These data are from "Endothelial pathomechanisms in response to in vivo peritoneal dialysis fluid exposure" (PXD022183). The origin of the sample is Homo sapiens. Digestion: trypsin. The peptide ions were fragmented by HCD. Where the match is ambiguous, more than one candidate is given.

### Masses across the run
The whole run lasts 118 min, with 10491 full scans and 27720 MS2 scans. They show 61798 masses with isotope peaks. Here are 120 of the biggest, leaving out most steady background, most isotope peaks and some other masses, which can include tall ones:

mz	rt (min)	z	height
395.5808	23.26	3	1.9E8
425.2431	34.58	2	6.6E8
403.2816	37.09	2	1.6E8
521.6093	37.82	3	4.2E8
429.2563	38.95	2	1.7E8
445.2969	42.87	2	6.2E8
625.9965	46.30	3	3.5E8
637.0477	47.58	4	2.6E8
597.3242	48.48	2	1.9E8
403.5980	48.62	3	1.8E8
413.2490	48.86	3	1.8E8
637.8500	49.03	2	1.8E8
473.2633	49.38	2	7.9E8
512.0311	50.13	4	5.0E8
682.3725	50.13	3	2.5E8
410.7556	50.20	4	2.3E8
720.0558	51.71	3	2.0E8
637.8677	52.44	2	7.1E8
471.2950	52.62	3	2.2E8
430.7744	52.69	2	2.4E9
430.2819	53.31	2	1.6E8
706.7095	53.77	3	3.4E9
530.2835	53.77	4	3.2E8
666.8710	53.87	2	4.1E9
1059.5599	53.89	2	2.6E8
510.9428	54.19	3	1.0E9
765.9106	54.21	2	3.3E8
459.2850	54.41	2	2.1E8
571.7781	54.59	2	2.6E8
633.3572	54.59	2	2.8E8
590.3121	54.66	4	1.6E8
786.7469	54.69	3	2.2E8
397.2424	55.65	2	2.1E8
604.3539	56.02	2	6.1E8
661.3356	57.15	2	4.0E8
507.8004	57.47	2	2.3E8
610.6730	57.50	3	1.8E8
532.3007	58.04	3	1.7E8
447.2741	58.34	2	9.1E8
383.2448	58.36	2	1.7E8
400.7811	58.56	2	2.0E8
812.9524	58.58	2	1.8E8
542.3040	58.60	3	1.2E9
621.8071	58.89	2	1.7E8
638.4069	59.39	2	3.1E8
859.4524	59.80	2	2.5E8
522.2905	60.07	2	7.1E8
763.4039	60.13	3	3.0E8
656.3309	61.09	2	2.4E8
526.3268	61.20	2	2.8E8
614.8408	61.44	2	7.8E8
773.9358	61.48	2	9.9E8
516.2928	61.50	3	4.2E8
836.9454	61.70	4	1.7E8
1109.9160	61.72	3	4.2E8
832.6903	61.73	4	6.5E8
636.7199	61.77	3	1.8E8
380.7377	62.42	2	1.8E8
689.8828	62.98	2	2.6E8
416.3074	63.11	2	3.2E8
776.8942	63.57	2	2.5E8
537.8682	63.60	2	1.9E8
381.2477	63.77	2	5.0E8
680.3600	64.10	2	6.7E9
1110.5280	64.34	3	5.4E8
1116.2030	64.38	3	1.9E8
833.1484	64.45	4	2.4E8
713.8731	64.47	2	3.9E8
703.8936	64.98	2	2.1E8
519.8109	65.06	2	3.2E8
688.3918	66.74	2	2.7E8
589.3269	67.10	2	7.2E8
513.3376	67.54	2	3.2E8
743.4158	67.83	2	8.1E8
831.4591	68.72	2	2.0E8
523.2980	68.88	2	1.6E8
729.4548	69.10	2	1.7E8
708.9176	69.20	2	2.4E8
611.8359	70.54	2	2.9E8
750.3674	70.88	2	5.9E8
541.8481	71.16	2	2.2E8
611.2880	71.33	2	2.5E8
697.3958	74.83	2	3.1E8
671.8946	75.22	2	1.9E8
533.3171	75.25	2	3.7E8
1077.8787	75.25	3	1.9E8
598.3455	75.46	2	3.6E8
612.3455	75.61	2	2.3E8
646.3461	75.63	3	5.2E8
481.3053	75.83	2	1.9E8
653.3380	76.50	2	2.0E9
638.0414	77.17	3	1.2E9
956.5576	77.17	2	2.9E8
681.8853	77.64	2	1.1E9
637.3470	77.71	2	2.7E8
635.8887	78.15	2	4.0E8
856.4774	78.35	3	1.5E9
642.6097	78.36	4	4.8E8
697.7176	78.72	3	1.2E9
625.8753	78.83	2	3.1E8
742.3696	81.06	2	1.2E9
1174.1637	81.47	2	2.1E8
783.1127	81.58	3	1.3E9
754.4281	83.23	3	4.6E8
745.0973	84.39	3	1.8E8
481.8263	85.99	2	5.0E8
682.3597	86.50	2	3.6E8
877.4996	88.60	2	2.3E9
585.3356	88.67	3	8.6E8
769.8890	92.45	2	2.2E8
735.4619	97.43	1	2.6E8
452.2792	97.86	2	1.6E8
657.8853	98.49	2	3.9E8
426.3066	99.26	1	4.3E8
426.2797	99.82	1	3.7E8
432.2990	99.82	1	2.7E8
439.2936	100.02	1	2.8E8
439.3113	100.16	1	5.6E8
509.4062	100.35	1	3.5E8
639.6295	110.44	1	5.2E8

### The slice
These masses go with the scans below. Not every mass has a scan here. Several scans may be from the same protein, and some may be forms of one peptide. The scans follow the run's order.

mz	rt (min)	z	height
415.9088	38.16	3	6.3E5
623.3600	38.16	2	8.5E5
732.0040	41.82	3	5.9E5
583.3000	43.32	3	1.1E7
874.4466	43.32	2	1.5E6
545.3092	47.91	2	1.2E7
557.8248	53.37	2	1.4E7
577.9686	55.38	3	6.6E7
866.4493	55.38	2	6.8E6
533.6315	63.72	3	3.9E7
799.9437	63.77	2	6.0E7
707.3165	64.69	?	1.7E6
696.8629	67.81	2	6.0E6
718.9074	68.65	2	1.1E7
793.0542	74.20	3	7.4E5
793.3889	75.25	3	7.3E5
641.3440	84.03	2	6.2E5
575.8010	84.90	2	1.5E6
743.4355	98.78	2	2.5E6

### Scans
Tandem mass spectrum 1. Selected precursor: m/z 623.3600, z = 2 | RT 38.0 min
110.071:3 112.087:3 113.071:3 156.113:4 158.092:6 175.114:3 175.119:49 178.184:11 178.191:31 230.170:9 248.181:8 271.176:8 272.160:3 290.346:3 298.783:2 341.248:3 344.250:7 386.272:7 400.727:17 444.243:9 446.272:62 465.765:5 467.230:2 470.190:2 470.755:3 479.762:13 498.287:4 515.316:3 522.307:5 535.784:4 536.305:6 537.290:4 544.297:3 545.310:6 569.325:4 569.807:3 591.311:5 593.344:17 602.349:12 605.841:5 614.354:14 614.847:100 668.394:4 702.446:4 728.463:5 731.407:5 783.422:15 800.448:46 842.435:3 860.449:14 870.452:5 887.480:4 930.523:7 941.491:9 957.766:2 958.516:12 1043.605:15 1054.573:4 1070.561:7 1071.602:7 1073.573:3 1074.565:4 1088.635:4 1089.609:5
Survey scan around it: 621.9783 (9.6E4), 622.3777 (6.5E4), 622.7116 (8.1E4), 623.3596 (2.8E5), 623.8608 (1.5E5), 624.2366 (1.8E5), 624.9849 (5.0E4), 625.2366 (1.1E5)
Ranking: {"[TMT6plex]-REAVDSALR": "99%"}
Protein: Spectrin beta chain, erythrocytic (SPTB, P11277)
Annotation: 112.087 = imm R-NH3, 158.092 = y1-NH3, 175.119 = y1, 230.170 = whole tag, 271.176 = y2-NH3, 272.160 = internal-SAL, 386.272 = b1, 400.727 = b5 2+, 444.243 = b6 2+, 446.272 = y4, 470.755 = b7-H2O 2+, 479.762 = b7 2+, 498.287 = b2-NH3, 515.316 = b2, 536.305 = b8 2+, 569.325 = b3-NH3, 614.354 = parent-H2O 2+, 614.847 = parent-NH3 2+, 668.394 = b4-NH3, 731.407 = y7, 783.422 = b5-NH3, 800.448 = b5, 842.435 = y8-H2O, 860.449 = y8, 870.452 = b6-NH3, 887.480 = b6, 930.523 = a7, 941.491 = b7-NH3, 958.516 = b7, 1043.605 = a8, 1054.573 = b8-NH3, 1071.602 = b8

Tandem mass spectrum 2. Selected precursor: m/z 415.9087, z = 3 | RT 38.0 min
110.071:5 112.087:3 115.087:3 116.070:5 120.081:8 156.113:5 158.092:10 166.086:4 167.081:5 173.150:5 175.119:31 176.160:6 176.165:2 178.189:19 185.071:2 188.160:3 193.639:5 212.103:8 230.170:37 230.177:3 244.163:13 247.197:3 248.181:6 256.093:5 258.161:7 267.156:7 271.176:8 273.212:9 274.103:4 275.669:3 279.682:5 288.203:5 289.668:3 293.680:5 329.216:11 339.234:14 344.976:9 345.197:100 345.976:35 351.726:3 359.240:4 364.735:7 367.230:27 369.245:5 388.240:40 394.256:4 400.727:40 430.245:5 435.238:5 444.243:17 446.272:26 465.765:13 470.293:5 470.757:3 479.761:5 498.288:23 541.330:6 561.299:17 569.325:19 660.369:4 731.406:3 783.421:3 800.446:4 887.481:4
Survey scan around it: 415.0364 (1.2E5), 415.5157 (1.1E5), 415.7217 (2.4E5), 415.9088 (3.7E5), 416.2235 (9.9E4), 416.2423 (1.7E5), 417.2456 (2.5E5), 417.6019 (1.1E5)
Same neutral mass as scan 1, in a different charge state and at about the same time. Recurring here: scan 1's b5, b5 2+, b6, b6 2+, b7 2+, y1, y4 and y7.
Ranking: {"[TMT6plex]-REAVDSALR": "99%"}
Protein: Spectrin beta chain, erythrocytic (SPTB, P11277)
Annotation: 112.087 = imm R-NH3, 158.092 = y1-NH3, 175.119 = y1, 193.639 = b1 2+, 230.170 = whole tag, 256.093 = internal-DSA-H2O, 258.161 = b2 2+, 271.176 = y2-NH3, 274.103 = internal-DSA, 288.203 = y2, 293.680 = b3 2+, 359.240 = y3, 400.727 = b5 2+, 435.238 = b6-H2O 2+, 444.243 = b6 2+, 446.272 = y4, 470.757 = b7-H2O 2+, 479.761 = b7 2+, 498.288 = b2-NH3, 561.299 = y5, 569.325 = b3-NH3, 660.369 = y6, 731.406 = y7, 783.421 = b5-NH3, 800.446 = b5, 887.481 = b6

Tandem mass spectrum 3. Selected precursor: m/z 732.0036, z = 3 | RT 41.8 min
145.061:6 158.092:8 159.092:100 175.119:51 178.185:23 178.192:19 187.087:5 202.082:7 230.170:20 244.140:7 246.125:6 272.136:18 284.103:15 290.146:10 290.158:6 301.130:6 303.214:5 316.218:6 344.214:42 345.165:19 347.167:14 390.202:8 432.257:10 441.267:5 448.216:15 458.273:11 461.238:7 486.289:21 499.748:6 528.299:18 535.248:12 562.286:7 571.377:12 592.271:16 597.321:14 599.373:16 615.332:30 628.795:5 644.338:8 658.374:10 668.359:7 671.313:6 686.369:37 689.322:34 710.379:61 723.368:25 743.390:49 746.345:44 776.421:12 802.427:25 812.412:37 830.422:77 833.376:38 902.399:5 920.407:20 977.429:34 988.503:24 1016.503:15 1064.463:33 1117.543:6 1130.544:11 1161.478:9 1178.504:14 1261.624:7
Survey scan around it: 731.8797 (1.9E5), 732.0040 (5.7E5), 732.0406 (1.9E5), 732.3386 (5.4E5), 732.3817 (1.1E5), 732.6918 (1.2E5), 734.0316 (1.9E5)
Ranking: {"[TMT6plex]-NPSSAGSWNSGSSGPGSTGN[Deamidated]R": "98%"}
Protein: Fibrinogen alpha chain (FGA, P02671)
Annotation: 145.061 = internal-GS, 158.092 = y1-NH3, 159.092 = imm W, 175.119 = y1, 202.082 = internal-NS, 230.170 = whole tag, 272.136 = y2-H2O, 290.146 = y2, 301.130 = internal-WN, 316.218 = a1, 344.214 = b1, 345.165 = y7 2+, 347.167 = y3, 441.267 = b2, 448.216 = y4, 528.299 = b3, 535.248 = y5, 592.271 = y6, 597.321 = b4-H2O, 615.332 = b4, 658.374 = a5, 668.359 = b5-H2O, 671.313 = y7-H2O, 686.369 = b5, 689.322 = y7, 743.390 = b6, 746.345 = y8, 802.427 = a7, 812.412 = b7-H2O, 830.422 = b7, 833.376 = y9, 902.399 = y10-H2O, 920.407 = y10, 977.429 = y11, 988.503 = a8, 1016.503 = b8, 1064.463 = y12, 1130.544 = b9, 1161.478 = y13-NH3, 1178.504 = y13

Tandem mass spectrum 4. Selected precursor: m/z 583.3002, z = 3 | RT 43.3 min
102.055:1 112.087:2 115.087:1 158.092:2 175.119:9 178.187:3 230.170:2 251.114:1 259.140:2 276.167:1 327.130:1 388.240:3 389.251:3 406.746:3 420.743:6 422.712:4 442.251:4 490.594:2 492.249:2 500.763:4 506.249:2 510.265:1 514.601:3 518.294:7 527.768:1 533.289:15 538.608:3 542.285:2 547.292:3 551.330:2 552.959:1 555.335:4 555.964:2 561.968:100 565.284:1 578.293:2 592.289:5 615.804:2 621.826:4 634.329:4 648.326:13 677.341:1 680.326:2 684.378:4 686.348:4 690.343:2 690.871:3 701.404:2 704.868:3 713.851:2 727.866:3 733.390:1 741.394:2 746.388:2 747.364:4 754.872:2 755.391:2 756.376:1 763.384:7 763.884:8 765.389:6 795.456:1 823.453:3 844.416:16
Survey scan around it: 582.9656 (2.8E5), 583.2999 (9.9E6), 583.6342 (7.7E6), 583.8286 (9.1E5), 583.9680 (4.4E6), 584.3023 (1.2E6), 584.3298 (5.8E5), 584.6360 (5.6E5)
Ranking: {"[TMT6plex]-M[Oxidation]ELERPGGN[Deamidated]EITR": "98%"}
Protein: Fibrinogen alpha chain (FGA, P02671)
Annotation: 102.055 = imm E, 112.087 = imm R-NH3, 158.092 = y1-NH3, 175.119 = y1, 230.170 = whole tag, 259.140 = y2-NH3, 276.167 = y2, 327.130 = internal-PGGN[Deamidated], 389.251 = y3, 422.712 = y8 2+, 442.251 = b2-CH4SO, 492.249 = y9-NH3 2+, 500.763 = y9 2+, 506.249 = b2, 518.294 = y4, 555.335 = b3-CH4SO, 561.968 = parent-CH4SO 3+, 565.284 = y10 2+, 615.804 = b9 2+, 621.826 = y11 2+, 677.341 = y12-H2O 2+, 680.326 = b10 2+, 684.378 = b4-CH4SO, 686.348 = y12 2+, 690.343 = y6, 727.866 = b11-H2O 2+, 747.364 = y7, 844.416 = y8

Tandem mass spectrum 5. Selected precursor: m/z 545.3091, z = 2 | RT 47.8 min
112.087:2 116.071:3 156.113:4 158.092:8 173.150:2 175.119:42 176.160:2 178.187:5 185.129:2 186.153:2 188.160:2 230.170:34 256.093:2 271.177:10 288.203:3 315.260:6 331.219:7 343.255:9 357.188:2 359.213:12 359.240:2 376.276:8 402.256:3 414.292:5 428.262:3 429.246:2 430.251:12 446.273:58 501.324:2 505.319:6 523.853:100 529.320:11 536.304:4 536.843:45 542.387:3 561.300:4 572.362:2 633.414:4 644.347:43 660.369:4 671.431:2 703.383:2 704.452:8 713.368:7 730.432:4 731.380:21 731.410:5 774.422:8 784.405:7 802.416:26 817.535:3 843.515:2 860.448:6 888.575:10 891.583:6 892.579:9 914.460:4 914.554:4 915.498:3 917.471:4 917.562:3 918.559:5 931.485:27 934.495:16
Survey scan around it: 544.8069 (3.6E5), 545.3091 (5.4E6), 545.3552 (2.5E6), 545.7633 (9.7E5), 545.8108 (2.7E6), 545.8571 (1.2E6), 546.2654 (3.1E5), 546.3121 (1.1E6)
Compared with scan 2, this peptide measures about 156.10 Da lighter. The peaks in common include scan 2's y1, y2, y3, y4, y5, y6 and y7. Moved by the same mass: scan 2's b5 to 644.347 (b4 here), b6 to 731.380 (b5 here).
Ranking: {"[TMT6plex]-EAVDSALR": "99%"}
Protein: Spectrin beta chain, erythrocytic (SPTB, P11277)
Annotation: 112.087 = imm R-NH3, 158.092 = y1-NH3, 175.119 = y1, 185.129 = internal-AL, 230.170 = whole tag, 271.177 = y2-NH3, 288.203 = y2, 331.219 = a1, 359.213 = b1, 359.240 = y3, 402.256 = a2, 428.262 = y4-H2O, 429.246 = y4-NH3, 430.251 = b2, 446.273 = y4, 501.324 = a3, 529.320 = b3, 536.304 = parent-H2O 2+, 561.300 = y5, 644.347 = b4, 660.369 = y6, 703.383 = a5, 713.368 = b5-H2O, 731.380 = b5, 731.410 = y7, 774.422 = a6, 784.405 = b6-H2O, 802.416 = b6, 915.498 = b7

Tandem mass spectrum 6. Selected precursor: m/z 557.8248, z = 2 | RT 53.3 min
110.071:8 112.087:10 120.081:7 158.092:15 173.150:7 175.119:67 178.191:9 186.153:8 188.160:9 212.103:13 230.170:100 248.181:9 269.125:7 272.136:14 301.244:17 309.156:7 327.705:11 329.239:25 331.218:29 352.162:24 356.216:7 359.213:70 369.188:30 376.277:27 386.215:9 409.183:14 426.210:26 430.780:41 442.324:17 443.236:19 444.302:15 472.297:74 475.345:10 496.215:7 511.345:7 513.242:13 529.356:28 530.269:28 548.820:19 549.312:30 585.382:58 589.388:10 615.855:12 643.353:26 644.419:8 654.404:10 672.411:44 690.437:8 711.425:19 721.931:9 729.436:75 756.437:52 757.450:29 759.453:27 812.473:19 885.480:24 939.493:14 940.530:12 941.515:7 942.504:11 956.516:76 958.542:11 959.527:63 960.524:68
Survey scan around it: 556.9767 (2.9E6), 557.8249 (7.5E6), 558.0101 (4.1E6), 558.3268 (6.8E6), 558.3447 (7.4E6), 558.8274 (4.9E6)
Ranking: {"[TMT6plex]-ELLSGPNR": "99%"}
Protein: Phosphoglucomutase-1 (PGM1, P36871)
Annotation: 112.087 = imm R-NH3, 158.092 = y1-NH3, 175.119 = y1, 212.103 = internal-PN, 230.170 = whole tag, 269.125 = internal-GPN, 272.136 = y2-NH3, 331.218 = a1, 359.213 = b1, 369.188 = y3-NH3, 386.215 = y3, 426.210 = y4-NH3, 443.236 = y4, 444.302 = a2, 472.297 = b2, 513.242 = y5-NH3, 530.269 = y5, 548.820 = parent-H2O 2+, 549.312 = parent-NH3 2+, 585.382 = b3, 643.353 = y6, 644.419 = a4, 654.404 = b4-H2O, 672.411 = b4, 711.425 = b5-H2O, 729.436 = b5, 756.437 = y7, 940.530 = b7

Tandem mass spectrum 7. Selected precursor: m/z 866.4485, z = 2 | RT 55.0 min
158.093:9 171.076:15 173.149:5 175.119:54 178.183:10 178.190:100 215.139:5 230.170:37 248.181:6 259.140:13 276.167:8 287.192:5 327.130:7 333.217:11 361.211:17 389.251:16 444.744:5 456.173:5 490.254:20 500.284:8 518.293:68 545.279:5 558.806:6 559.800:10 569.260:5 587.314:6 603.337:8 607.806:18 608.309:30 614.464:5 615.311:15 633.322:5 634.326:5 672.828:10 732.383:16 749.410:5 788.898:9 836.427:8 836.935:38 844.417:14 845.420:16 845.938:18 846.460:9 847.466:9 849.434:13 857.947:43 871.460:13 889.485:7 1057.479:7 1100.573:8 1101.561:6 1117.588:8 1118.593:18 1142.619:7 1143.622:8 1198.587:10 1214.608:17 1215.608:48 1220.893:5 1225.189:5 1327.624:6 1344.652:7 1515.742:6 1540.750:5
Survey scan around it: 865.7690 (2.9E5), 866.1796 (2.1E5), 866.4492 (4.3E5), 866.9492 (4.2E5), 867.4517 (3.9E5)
Compared with scan 4, this peptide measures about 16.00 Da lighter. The peaks in common include scan 4's y1, y2, y3, y4 and y8. Moved by the same mass, divided by the ion's charge: scan 4's b2 to 490.254, b9 2+ to 607.806.
Ranking: {"[TMT6plex]-MELERPGGN[Deamidated]EITR": "99%"}
Protein: Fibrinogen alpha chain (FGA, P02671)
Annotation: 158.093 = y1-NH3, 175.119 = y1, 215.139 = internal-IT, 230.170 = whole tag, 259.140 = y2-NH3, 276.167 = y2, 327.130 = internal-PGGN[Deamidated], 333.217 = a1, 361.211 = b1, 389.251 = y3, 456.173 = internal-PGGN[Deamidated]E, 490.254 = b2, 500.284 = y4-H2O, 518.293 = y4, 569.260 = internal-PGGN[Deamidated]EI, 603.337 = b3, 607.806 = b9 2+, 615.311 = y5-H2O, 633.322 = y5, 732.383 = b4, 844.417 = y8, 871.460 = b5-NH3, 1214.608 = b9, 1540.750 = b12-NH3

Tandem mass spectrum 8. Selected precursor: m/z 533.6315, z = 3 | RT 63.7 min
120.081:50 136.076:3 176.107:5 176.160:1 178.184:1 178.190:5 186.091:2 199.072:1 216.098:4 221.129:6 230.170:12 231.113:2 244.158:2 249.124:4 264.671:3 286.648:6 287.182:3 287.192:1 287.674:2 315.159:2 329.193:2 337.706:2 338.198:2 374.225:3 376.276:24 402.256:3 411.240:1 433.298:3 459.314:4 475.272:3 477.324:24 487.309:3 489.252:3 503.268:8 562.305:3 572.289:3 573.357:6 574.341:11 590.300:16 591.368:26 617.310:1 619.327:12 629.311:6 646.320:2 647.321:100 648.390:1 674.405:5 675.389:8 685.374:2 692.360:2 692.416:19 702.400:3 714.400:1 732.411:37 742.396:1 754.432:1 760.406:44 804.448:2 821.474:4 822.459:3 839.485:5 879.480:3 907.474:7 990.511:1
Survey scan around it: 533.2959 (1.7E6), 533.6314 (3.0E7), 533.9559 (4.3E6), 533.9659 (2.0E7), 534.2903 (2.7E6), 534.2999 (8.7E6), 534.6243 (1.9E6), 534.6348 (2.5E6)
Ranking: {"[TMT6plex]-GSESGIFTNTK[TMT6plex]": "99%"}
Protein: Fibrinogen alpha chain (FGA, P02671)
Annotation: 120.081 = imm F, 216.098 = internal-TN, 221.129 = internal-FT-CO, 230.170 = whole tag, 231.113 = internal-FT-H2O, 249.124 = internal-FT, 287.182 = y3-H2O 2+, 287.192 = b1, 287.674 = y3-NH3 2+, 337.706 = y4-H2O 2+, 338.198 = y4-NH3 2+, 374.225 = b2, 376.276 = y1, 411.240 = y5-H2O 2+, 459.314 = y2-H2O, 475.272 = a3, 477.324 = y2, 503.268 = b3, 562.305 = a4, 572.289 = b4-H2O, 573.357 = y3-H2O, 574.341 = y3-NH3, 590.300 = b4, 591.368 = y3, 619.327 = a5, 629.311 = b5-H2O, 647.321 = b5, 674.405 = y4-H2O, 675.389 = y4-NH3, 692.416 = y4, 732.411 = a6, 742.396 = b6-H2O, 760.406 = b6, 821.474 = y5-H2O, 822.459 = y5-NH3, 839.485 = y5, 879.480 = a7, 907.474 = b7, 990.511 = b8-H2O

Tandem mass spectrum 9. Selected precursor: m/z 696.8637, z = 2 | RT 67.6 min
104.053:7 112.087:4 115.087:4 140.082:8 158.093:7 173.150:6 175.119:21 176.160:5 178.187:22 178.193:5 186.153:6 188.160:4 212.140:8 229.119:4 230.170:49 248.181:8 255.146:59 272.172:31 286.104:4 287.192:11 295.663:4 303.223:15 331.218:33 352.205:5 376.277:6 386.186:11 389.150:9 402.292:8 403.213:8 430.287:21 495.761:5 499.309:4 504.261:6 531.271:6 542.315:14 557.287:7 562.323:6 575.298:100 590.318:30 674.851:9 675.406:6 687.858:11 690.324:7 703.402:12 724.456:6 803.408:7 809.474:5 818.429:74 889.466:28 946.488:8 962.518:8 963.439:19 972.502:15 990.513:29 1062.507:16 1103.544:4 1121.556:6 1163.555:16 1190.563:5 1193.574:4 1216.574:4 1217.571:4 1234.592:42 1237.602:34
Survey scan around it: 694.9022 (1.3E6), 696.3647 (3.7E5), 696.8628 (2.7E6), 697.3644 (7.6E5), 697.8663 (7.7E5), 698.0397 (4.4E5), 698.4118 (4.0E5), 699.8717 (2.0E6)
Ranking: {"[TMT6plex]-TVC[Carbamidomethyl]LDATMPR": "99%"}
Protein: Carnitine O-acetyltransferase (CRAT, P43155)
Annotation: 104.053 = imm M, 112.087 = imm R-NH3, 158.093 = y1-NH3, 175.119 = y1, 229.119 = internal-LD, 230.170 = whole tag, 255.146 = y2-NH3, 272.172 = y2, 303.223 = a1, 331.218 = b1, 386.186 = y3-NH3, 389.150 = internal-C[Carbamidomethyl]LD, 402.292 = a2, 403.213 = y3, 430.287 = b2, 504.261 = y4, 557.287 = y5-H2O, 562.323 = a3, 575.298 = y5, 590.318 = b3, 675.406 = a4, 687.858 = parent-H2O 2+, 690.324 = y6, 703.402 = b4, 803.408 = y7, 818.429 = b5, 889.466 = b6, 962.518 = a7, 963.439 = y8, 972.502 = b7-H2O, 990.513 = b7, 1062.507 = y9, 1103.544 = b8-H2O, 1121.556 = b8

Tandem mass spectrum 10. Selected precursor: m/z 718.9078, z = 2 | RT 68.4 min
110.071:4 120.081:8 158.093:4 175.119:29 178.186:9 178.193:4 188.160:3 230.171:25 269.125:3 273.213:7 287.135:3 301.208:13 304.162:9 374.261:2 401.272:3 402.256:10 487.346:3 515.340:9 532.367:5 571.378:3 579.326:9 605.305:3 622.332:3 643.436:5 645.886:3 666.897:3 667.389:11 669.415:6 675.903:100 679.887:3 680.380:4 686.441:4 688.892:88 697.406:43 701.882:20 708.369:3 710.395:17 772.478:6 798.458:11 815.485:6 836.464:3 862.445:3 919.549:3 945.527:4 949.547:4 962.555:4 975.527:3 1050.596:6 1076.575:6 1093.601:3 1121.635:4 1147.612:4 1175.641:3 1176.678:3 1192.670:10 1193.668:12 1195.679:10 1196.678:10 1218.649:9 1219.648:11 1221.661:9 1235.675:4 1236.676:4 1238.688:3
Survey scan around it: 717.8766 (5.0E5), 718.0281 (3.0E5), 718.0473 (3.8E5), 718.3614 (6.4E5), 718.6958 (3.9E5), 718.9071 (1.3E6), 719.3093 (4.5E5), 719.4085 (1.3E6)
Ranking: unassigned

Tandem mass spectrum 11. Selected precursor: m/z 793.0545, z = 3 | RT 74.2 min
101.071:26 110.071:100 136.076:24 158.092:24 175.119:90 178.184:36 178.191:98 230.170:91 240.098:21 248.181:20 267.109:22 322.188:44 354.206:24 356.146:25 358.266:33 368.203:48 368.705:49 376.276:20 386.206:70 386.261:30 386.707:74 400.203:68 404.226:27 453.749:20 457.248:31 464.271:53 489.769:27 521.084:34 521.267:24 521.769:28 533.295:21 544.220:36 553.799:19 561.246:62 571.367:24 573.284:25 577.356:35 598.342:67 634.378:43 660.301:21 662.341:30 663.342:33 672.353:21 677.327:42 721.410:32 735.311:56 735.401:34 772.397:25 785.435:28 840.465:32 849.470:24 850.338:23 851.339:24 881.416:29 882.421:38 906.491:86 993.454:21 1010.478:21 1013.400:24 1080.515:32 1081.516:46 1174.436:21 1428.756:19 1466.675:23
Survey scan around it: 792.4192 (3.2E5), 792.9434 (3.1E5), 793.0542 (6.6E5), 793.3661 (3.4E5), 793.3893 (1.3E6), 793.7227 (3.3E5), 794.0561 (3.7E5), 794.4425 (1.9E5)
Ranking: {"[TMT6plex]-GVM[Oxidation]EHLEQQAQGFPEEFR": "99%"}
Protein: Spectrin beta chain, erythrocytic (SPTB, P11277)
Annotation: 101.071 = imm Q, 110.071 = imm H, 158.092 = y1-NH3, 175.119 = y1, 230.170 = whole tag, 322.188 = y2, 356.146 = internal-PEE, 358.266 = a2, 386.261 = b2, 400.203 = b5 2+, 521.267 = b7 2+, 521.769 = b7 2+ isotope, 533.295 = b3, 598.342 = b4-CH4SO, 660.301 = y5-NH3, 662.341 = b4, 677.327 = y5, 735.401 = b5-CH4SO, 881.416 = y7, 1080.515 = y9

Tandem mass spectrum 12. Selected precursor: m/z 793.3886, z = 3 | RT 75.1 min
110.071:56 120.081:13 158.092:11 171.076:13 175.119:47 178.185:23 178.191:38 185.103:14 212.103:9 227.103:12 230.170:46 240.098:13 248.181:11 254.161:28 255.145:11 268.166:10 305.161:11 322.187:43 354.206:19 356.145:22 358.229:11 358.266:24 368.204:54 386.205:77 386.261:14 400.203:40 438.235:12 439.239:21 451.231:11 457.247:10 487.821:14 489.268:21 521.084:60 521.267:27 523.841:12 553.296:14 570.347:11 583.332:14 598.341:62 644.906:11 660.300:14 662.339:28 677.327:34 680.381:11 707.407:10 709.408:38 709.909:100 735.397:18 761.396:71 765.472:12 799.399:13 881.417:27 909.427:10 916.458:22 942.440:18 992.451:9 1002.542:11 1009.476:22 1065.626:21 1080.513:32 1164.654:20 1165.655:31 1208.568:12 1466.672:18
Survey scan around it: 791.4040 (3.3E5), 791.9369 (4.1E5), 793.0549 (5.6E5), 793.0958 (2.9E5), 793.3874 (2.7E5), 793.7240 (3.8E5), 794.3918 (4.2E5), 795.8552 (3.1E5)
Ranking: {"[TMT6plex]-GVM[Oxidation]EHLEQQAQGFPEEFR isolated at M+1": "99%"}
Protein: Spectrin beta chain, erythrocytic (SPTB, P11277)
Annotation: 110.071 = imm H, 120.081 = imm F, 158.092 = y1-NH3, 175.119 = y1, 230.170 = whole tag, 305.161 = y2-NH3, 322.187 = y2, 356.145 = internal-PEE, 358.266 = a2, 386.261 = b2, 400.203 = b5 2+, 451.231 = y3, 521.267 = b7 2+, 598.341 = b4-CH4SO, 660.300 = y5-NH3, 662.339 = b4, 677.327 = y5, 735.397 = b5-CH4SO, 799.399 = b5, 881.417 = y7, 992.451 = y8-NH3, 1009.476 = y8, 1080.513 = y9, 1208.568 = y10

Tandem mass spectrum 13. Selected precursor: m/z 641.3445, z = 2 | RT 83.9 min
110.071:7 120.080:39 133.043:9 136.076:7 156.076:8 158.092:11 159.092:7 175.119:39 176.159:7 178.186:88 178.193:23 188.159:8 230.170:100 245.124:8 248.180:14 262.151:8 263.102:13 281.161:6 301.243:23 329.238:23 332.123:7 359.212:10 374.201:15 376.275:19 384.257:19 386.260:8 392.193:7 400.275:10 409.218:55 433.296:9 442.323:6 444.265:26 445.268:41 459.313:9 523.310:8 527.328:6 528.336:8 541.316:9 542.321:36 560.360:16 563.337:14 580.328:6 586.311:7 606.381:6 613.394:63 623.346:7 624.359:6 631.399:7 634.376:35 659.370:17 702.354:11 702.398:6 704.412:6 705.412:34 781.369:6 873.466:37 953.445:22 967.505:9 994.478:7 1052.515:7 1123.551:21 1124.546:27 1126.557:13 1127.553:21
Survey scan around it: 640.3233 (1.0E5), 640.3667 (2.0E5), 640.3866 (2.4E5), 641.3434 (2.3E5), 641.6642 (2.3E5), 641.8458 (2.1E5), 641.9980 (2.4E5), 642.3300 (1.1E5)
Ranking: {"[TMT6plex]-VGWSVDFSR": "99%"}
Protein: Heterogeneous nuclear ribonucleoprotein U-like protein 2 (HNRNPUL2, Q1KMD3)
Annotation: 120.080 = imm F, 158.092 = y1-NH3, 159.092 = imm W, 175.119 = y1, 230.170 = whole tag, 245.124 = y2-NH3, 262.151 = y2, 301.243 = a1, 329.238 = b1, 386.260 = b2, 392.193 = y3-NH3, 409.218 = y3, 659.370 = b4, 873.466 = b6, 953.445 = y8

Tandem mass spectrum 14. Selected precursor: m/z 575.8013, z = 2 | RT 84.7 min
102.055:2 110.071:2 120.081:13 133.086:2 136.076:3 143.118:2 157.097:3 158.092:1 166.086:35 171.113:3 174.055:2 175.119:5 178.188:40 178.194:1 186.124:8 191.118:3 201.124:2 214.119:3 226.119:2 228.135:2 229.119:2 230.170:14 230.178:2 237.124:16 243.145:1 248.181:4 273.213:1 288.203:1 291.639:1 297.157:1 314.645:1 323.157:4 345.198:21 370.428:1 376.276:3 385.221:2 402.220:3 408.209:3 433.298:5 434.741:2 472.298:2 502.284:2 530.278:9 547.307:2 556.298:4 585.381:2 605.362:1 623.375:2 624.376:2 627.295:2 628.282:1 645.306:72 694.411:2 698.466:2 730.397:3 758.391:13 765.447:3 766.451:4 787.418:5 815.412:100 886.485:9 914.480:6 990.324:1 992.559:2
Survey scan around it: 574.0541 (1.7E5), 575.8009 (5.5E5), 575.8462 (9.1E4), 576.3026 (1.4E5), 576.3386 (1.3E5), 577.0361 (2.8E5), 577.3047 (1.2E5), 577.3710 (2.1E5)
Ranking: {"[TMT6plex]-NGEDLGVAF": "99%"}
Protein: Heterogeneous nuclear ribonucleoprotein U-like protein 2 (HNRNPUL2, Q1KMD3)
Annotation: 102.055 = imm E, 120.081 = imm F, 143.118 = internal-LG-CO, 157.097 = internal-GV, 166.086 = y1, 171.113 = internal-LG, 201.124 = internal-DL-CO, 228.135 = internal-GVA, 229.119 = internal-DL, 230.170 = whole tag, 237.124 = y2, 502.284 = a3, 530.278 = b3, 627.295 = b4-H2O, 628.282 = b4-NH3, 645.306 = b4, 730.397 = a5, 758.391 = b5, 787.418 = a6, 815.412 = b6, 886.485 = a7, 914.480 = b7

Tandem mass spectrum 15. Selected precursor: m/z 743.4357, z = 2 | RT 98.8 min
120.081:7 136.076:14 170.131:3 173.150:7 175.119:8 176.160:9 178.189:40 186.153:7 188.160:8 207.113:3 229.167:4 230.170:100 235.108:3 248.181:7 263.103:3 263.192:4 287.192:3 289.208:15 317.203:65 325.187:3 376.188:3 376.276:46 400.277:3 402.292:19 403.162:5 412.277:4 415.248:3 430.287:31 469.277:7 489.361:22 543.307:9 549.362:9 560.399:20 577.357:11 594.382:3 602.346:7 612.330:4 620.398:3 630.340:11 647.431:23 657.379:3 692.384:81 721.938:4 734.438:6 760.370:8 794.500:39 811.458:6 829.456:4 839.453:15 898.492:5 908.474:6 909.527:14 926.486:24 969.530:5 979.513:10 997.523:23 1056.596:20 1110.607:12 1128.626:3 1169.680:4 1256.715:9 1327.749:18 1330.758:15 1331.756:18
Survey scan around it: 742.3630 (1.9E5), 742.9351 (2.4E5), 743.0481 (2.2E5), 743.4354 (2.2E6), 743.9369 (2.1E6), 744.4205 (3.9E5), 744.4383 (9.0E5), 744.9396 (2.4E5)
Ranking: {"[TMT6plex]-SIFDFSALK[TMT6plex]": "90%"}
Protein: Phosphoglucomutase-1 (PGM1, P36871)
Annotation: 120.081 = imm F, 207.113 = internal-FS-CO, 230.170 = whole tag, 235.108 = internal-FS, 263.103 = internal-FD, 289.208 = a1, 317.203 = b1, 376.188 = internal-IFD, 376.276 = y1, 402.292 = a2, 412.277 = b2-H2O, 430.287 = b2, 489.361 = y2, 549.362 = a3, 560.399 = y3, 577.357 = b3, 647.431 = y4, 692.384 = b4, 734.438 = parent-H2O 2+, 794.500 = y5, 811.458 = a5, 839.453 = b5, 898.492 = a6, 908.474 = b6-H2O, 909.527 = y6, 926.486 = b6, 969.530 = a7, 979.513 = b7-H2O, 997.523 = b7, 1056.596 = y7, 1110.607 = b8, 1169.680 = y8

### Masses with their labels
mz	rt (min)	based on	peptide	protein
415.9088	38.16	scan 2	[TMT6plex]-REAVDSALR	SPTB
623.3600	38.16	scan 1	[TMT6plex]-REAVDSALR	SPTB
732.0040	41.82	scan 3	[TMT6plex]-NPSSAGSWNSGSSGPGSTGN[Deamidated]R	FGA
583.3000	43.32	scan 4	[TMT6plex]-M[Oxidation]ELERPGGN[Deamidated]EITR	FGA
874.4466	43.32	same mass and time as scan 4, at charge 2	[TMT6plex]-M[Oxidation]ELERPGGN[Deamidated]EITR	FGA
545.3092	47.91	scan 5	[TMT6plex]-EAVDSALR	SPTB
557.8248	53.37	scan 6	[TMT6plex]-ELLSGPNR	PGM1
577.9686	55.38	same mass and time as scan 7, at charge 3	[TMT6plex]-MELERPGGN[Deamidated]EITR	FGA
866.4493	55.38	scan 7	[TMT6plex]-MELERPGGN[Deamidated]EITR	FGA
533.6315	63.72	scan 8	[TMT6plex]-GSESGIFTNTK[TMT6plex]	FGA
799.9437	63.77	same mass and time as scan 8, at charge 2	[TMT6plex]-GSESGIFTNTK[TMT6plex]	FGA
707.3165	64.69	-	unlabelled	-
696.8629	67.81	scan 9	[TMT6plex]-TVC[Carbamidomethyl]LDATMPR	CRAT
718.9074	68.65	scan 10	unlabelled	-
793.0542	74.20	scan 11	[TMT6plex]-GVM[Oxidation]EHLEQQAQGFPEEFR	SPTB
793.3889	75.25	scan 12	[TMT6plex]-GVM[Oxidation]EHLEQQAQGFPEEFR isolated at M+1	SPTB
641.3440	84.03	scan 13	[TMT6plex]-VGWSVDFSR	HNRNPUL2
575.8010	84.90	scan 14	[TMT6plex]-NGEDLGVAF	HNRNPUL2
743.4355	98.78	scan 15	[TMT6plex]-SIFDFSALK[TMT6plex]	PGM1

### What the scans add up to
- Scans 1, 2, 5, 11 and 12: 3 peptides of Spectrin beta chain, erythrocytic (SPTB, P11277). These scans cover residues 797-814 and 947-955 of its 2137 residues.
- Scans 3, 4, 7 and 8: 3 peptides of Fibrinogen alpha chain (FGA, P02671). These scans cover residues 259-271, 288-308 and 548-558 of its 866 residues.
- Scans 6 and 15: 2 peptides of Phosphoglucomutase-1 (PGM1, P36871). These scans cover residues 201-217 of its 562 residues.
- Scans 13 and 14: 2 peptides of Heterogeneous nuclear ribonucleoprotein U-like protein 2 (HNRNPUL2, Q1KMD3). These scans cover residues 316-324 and 379-387 of its 747 residues.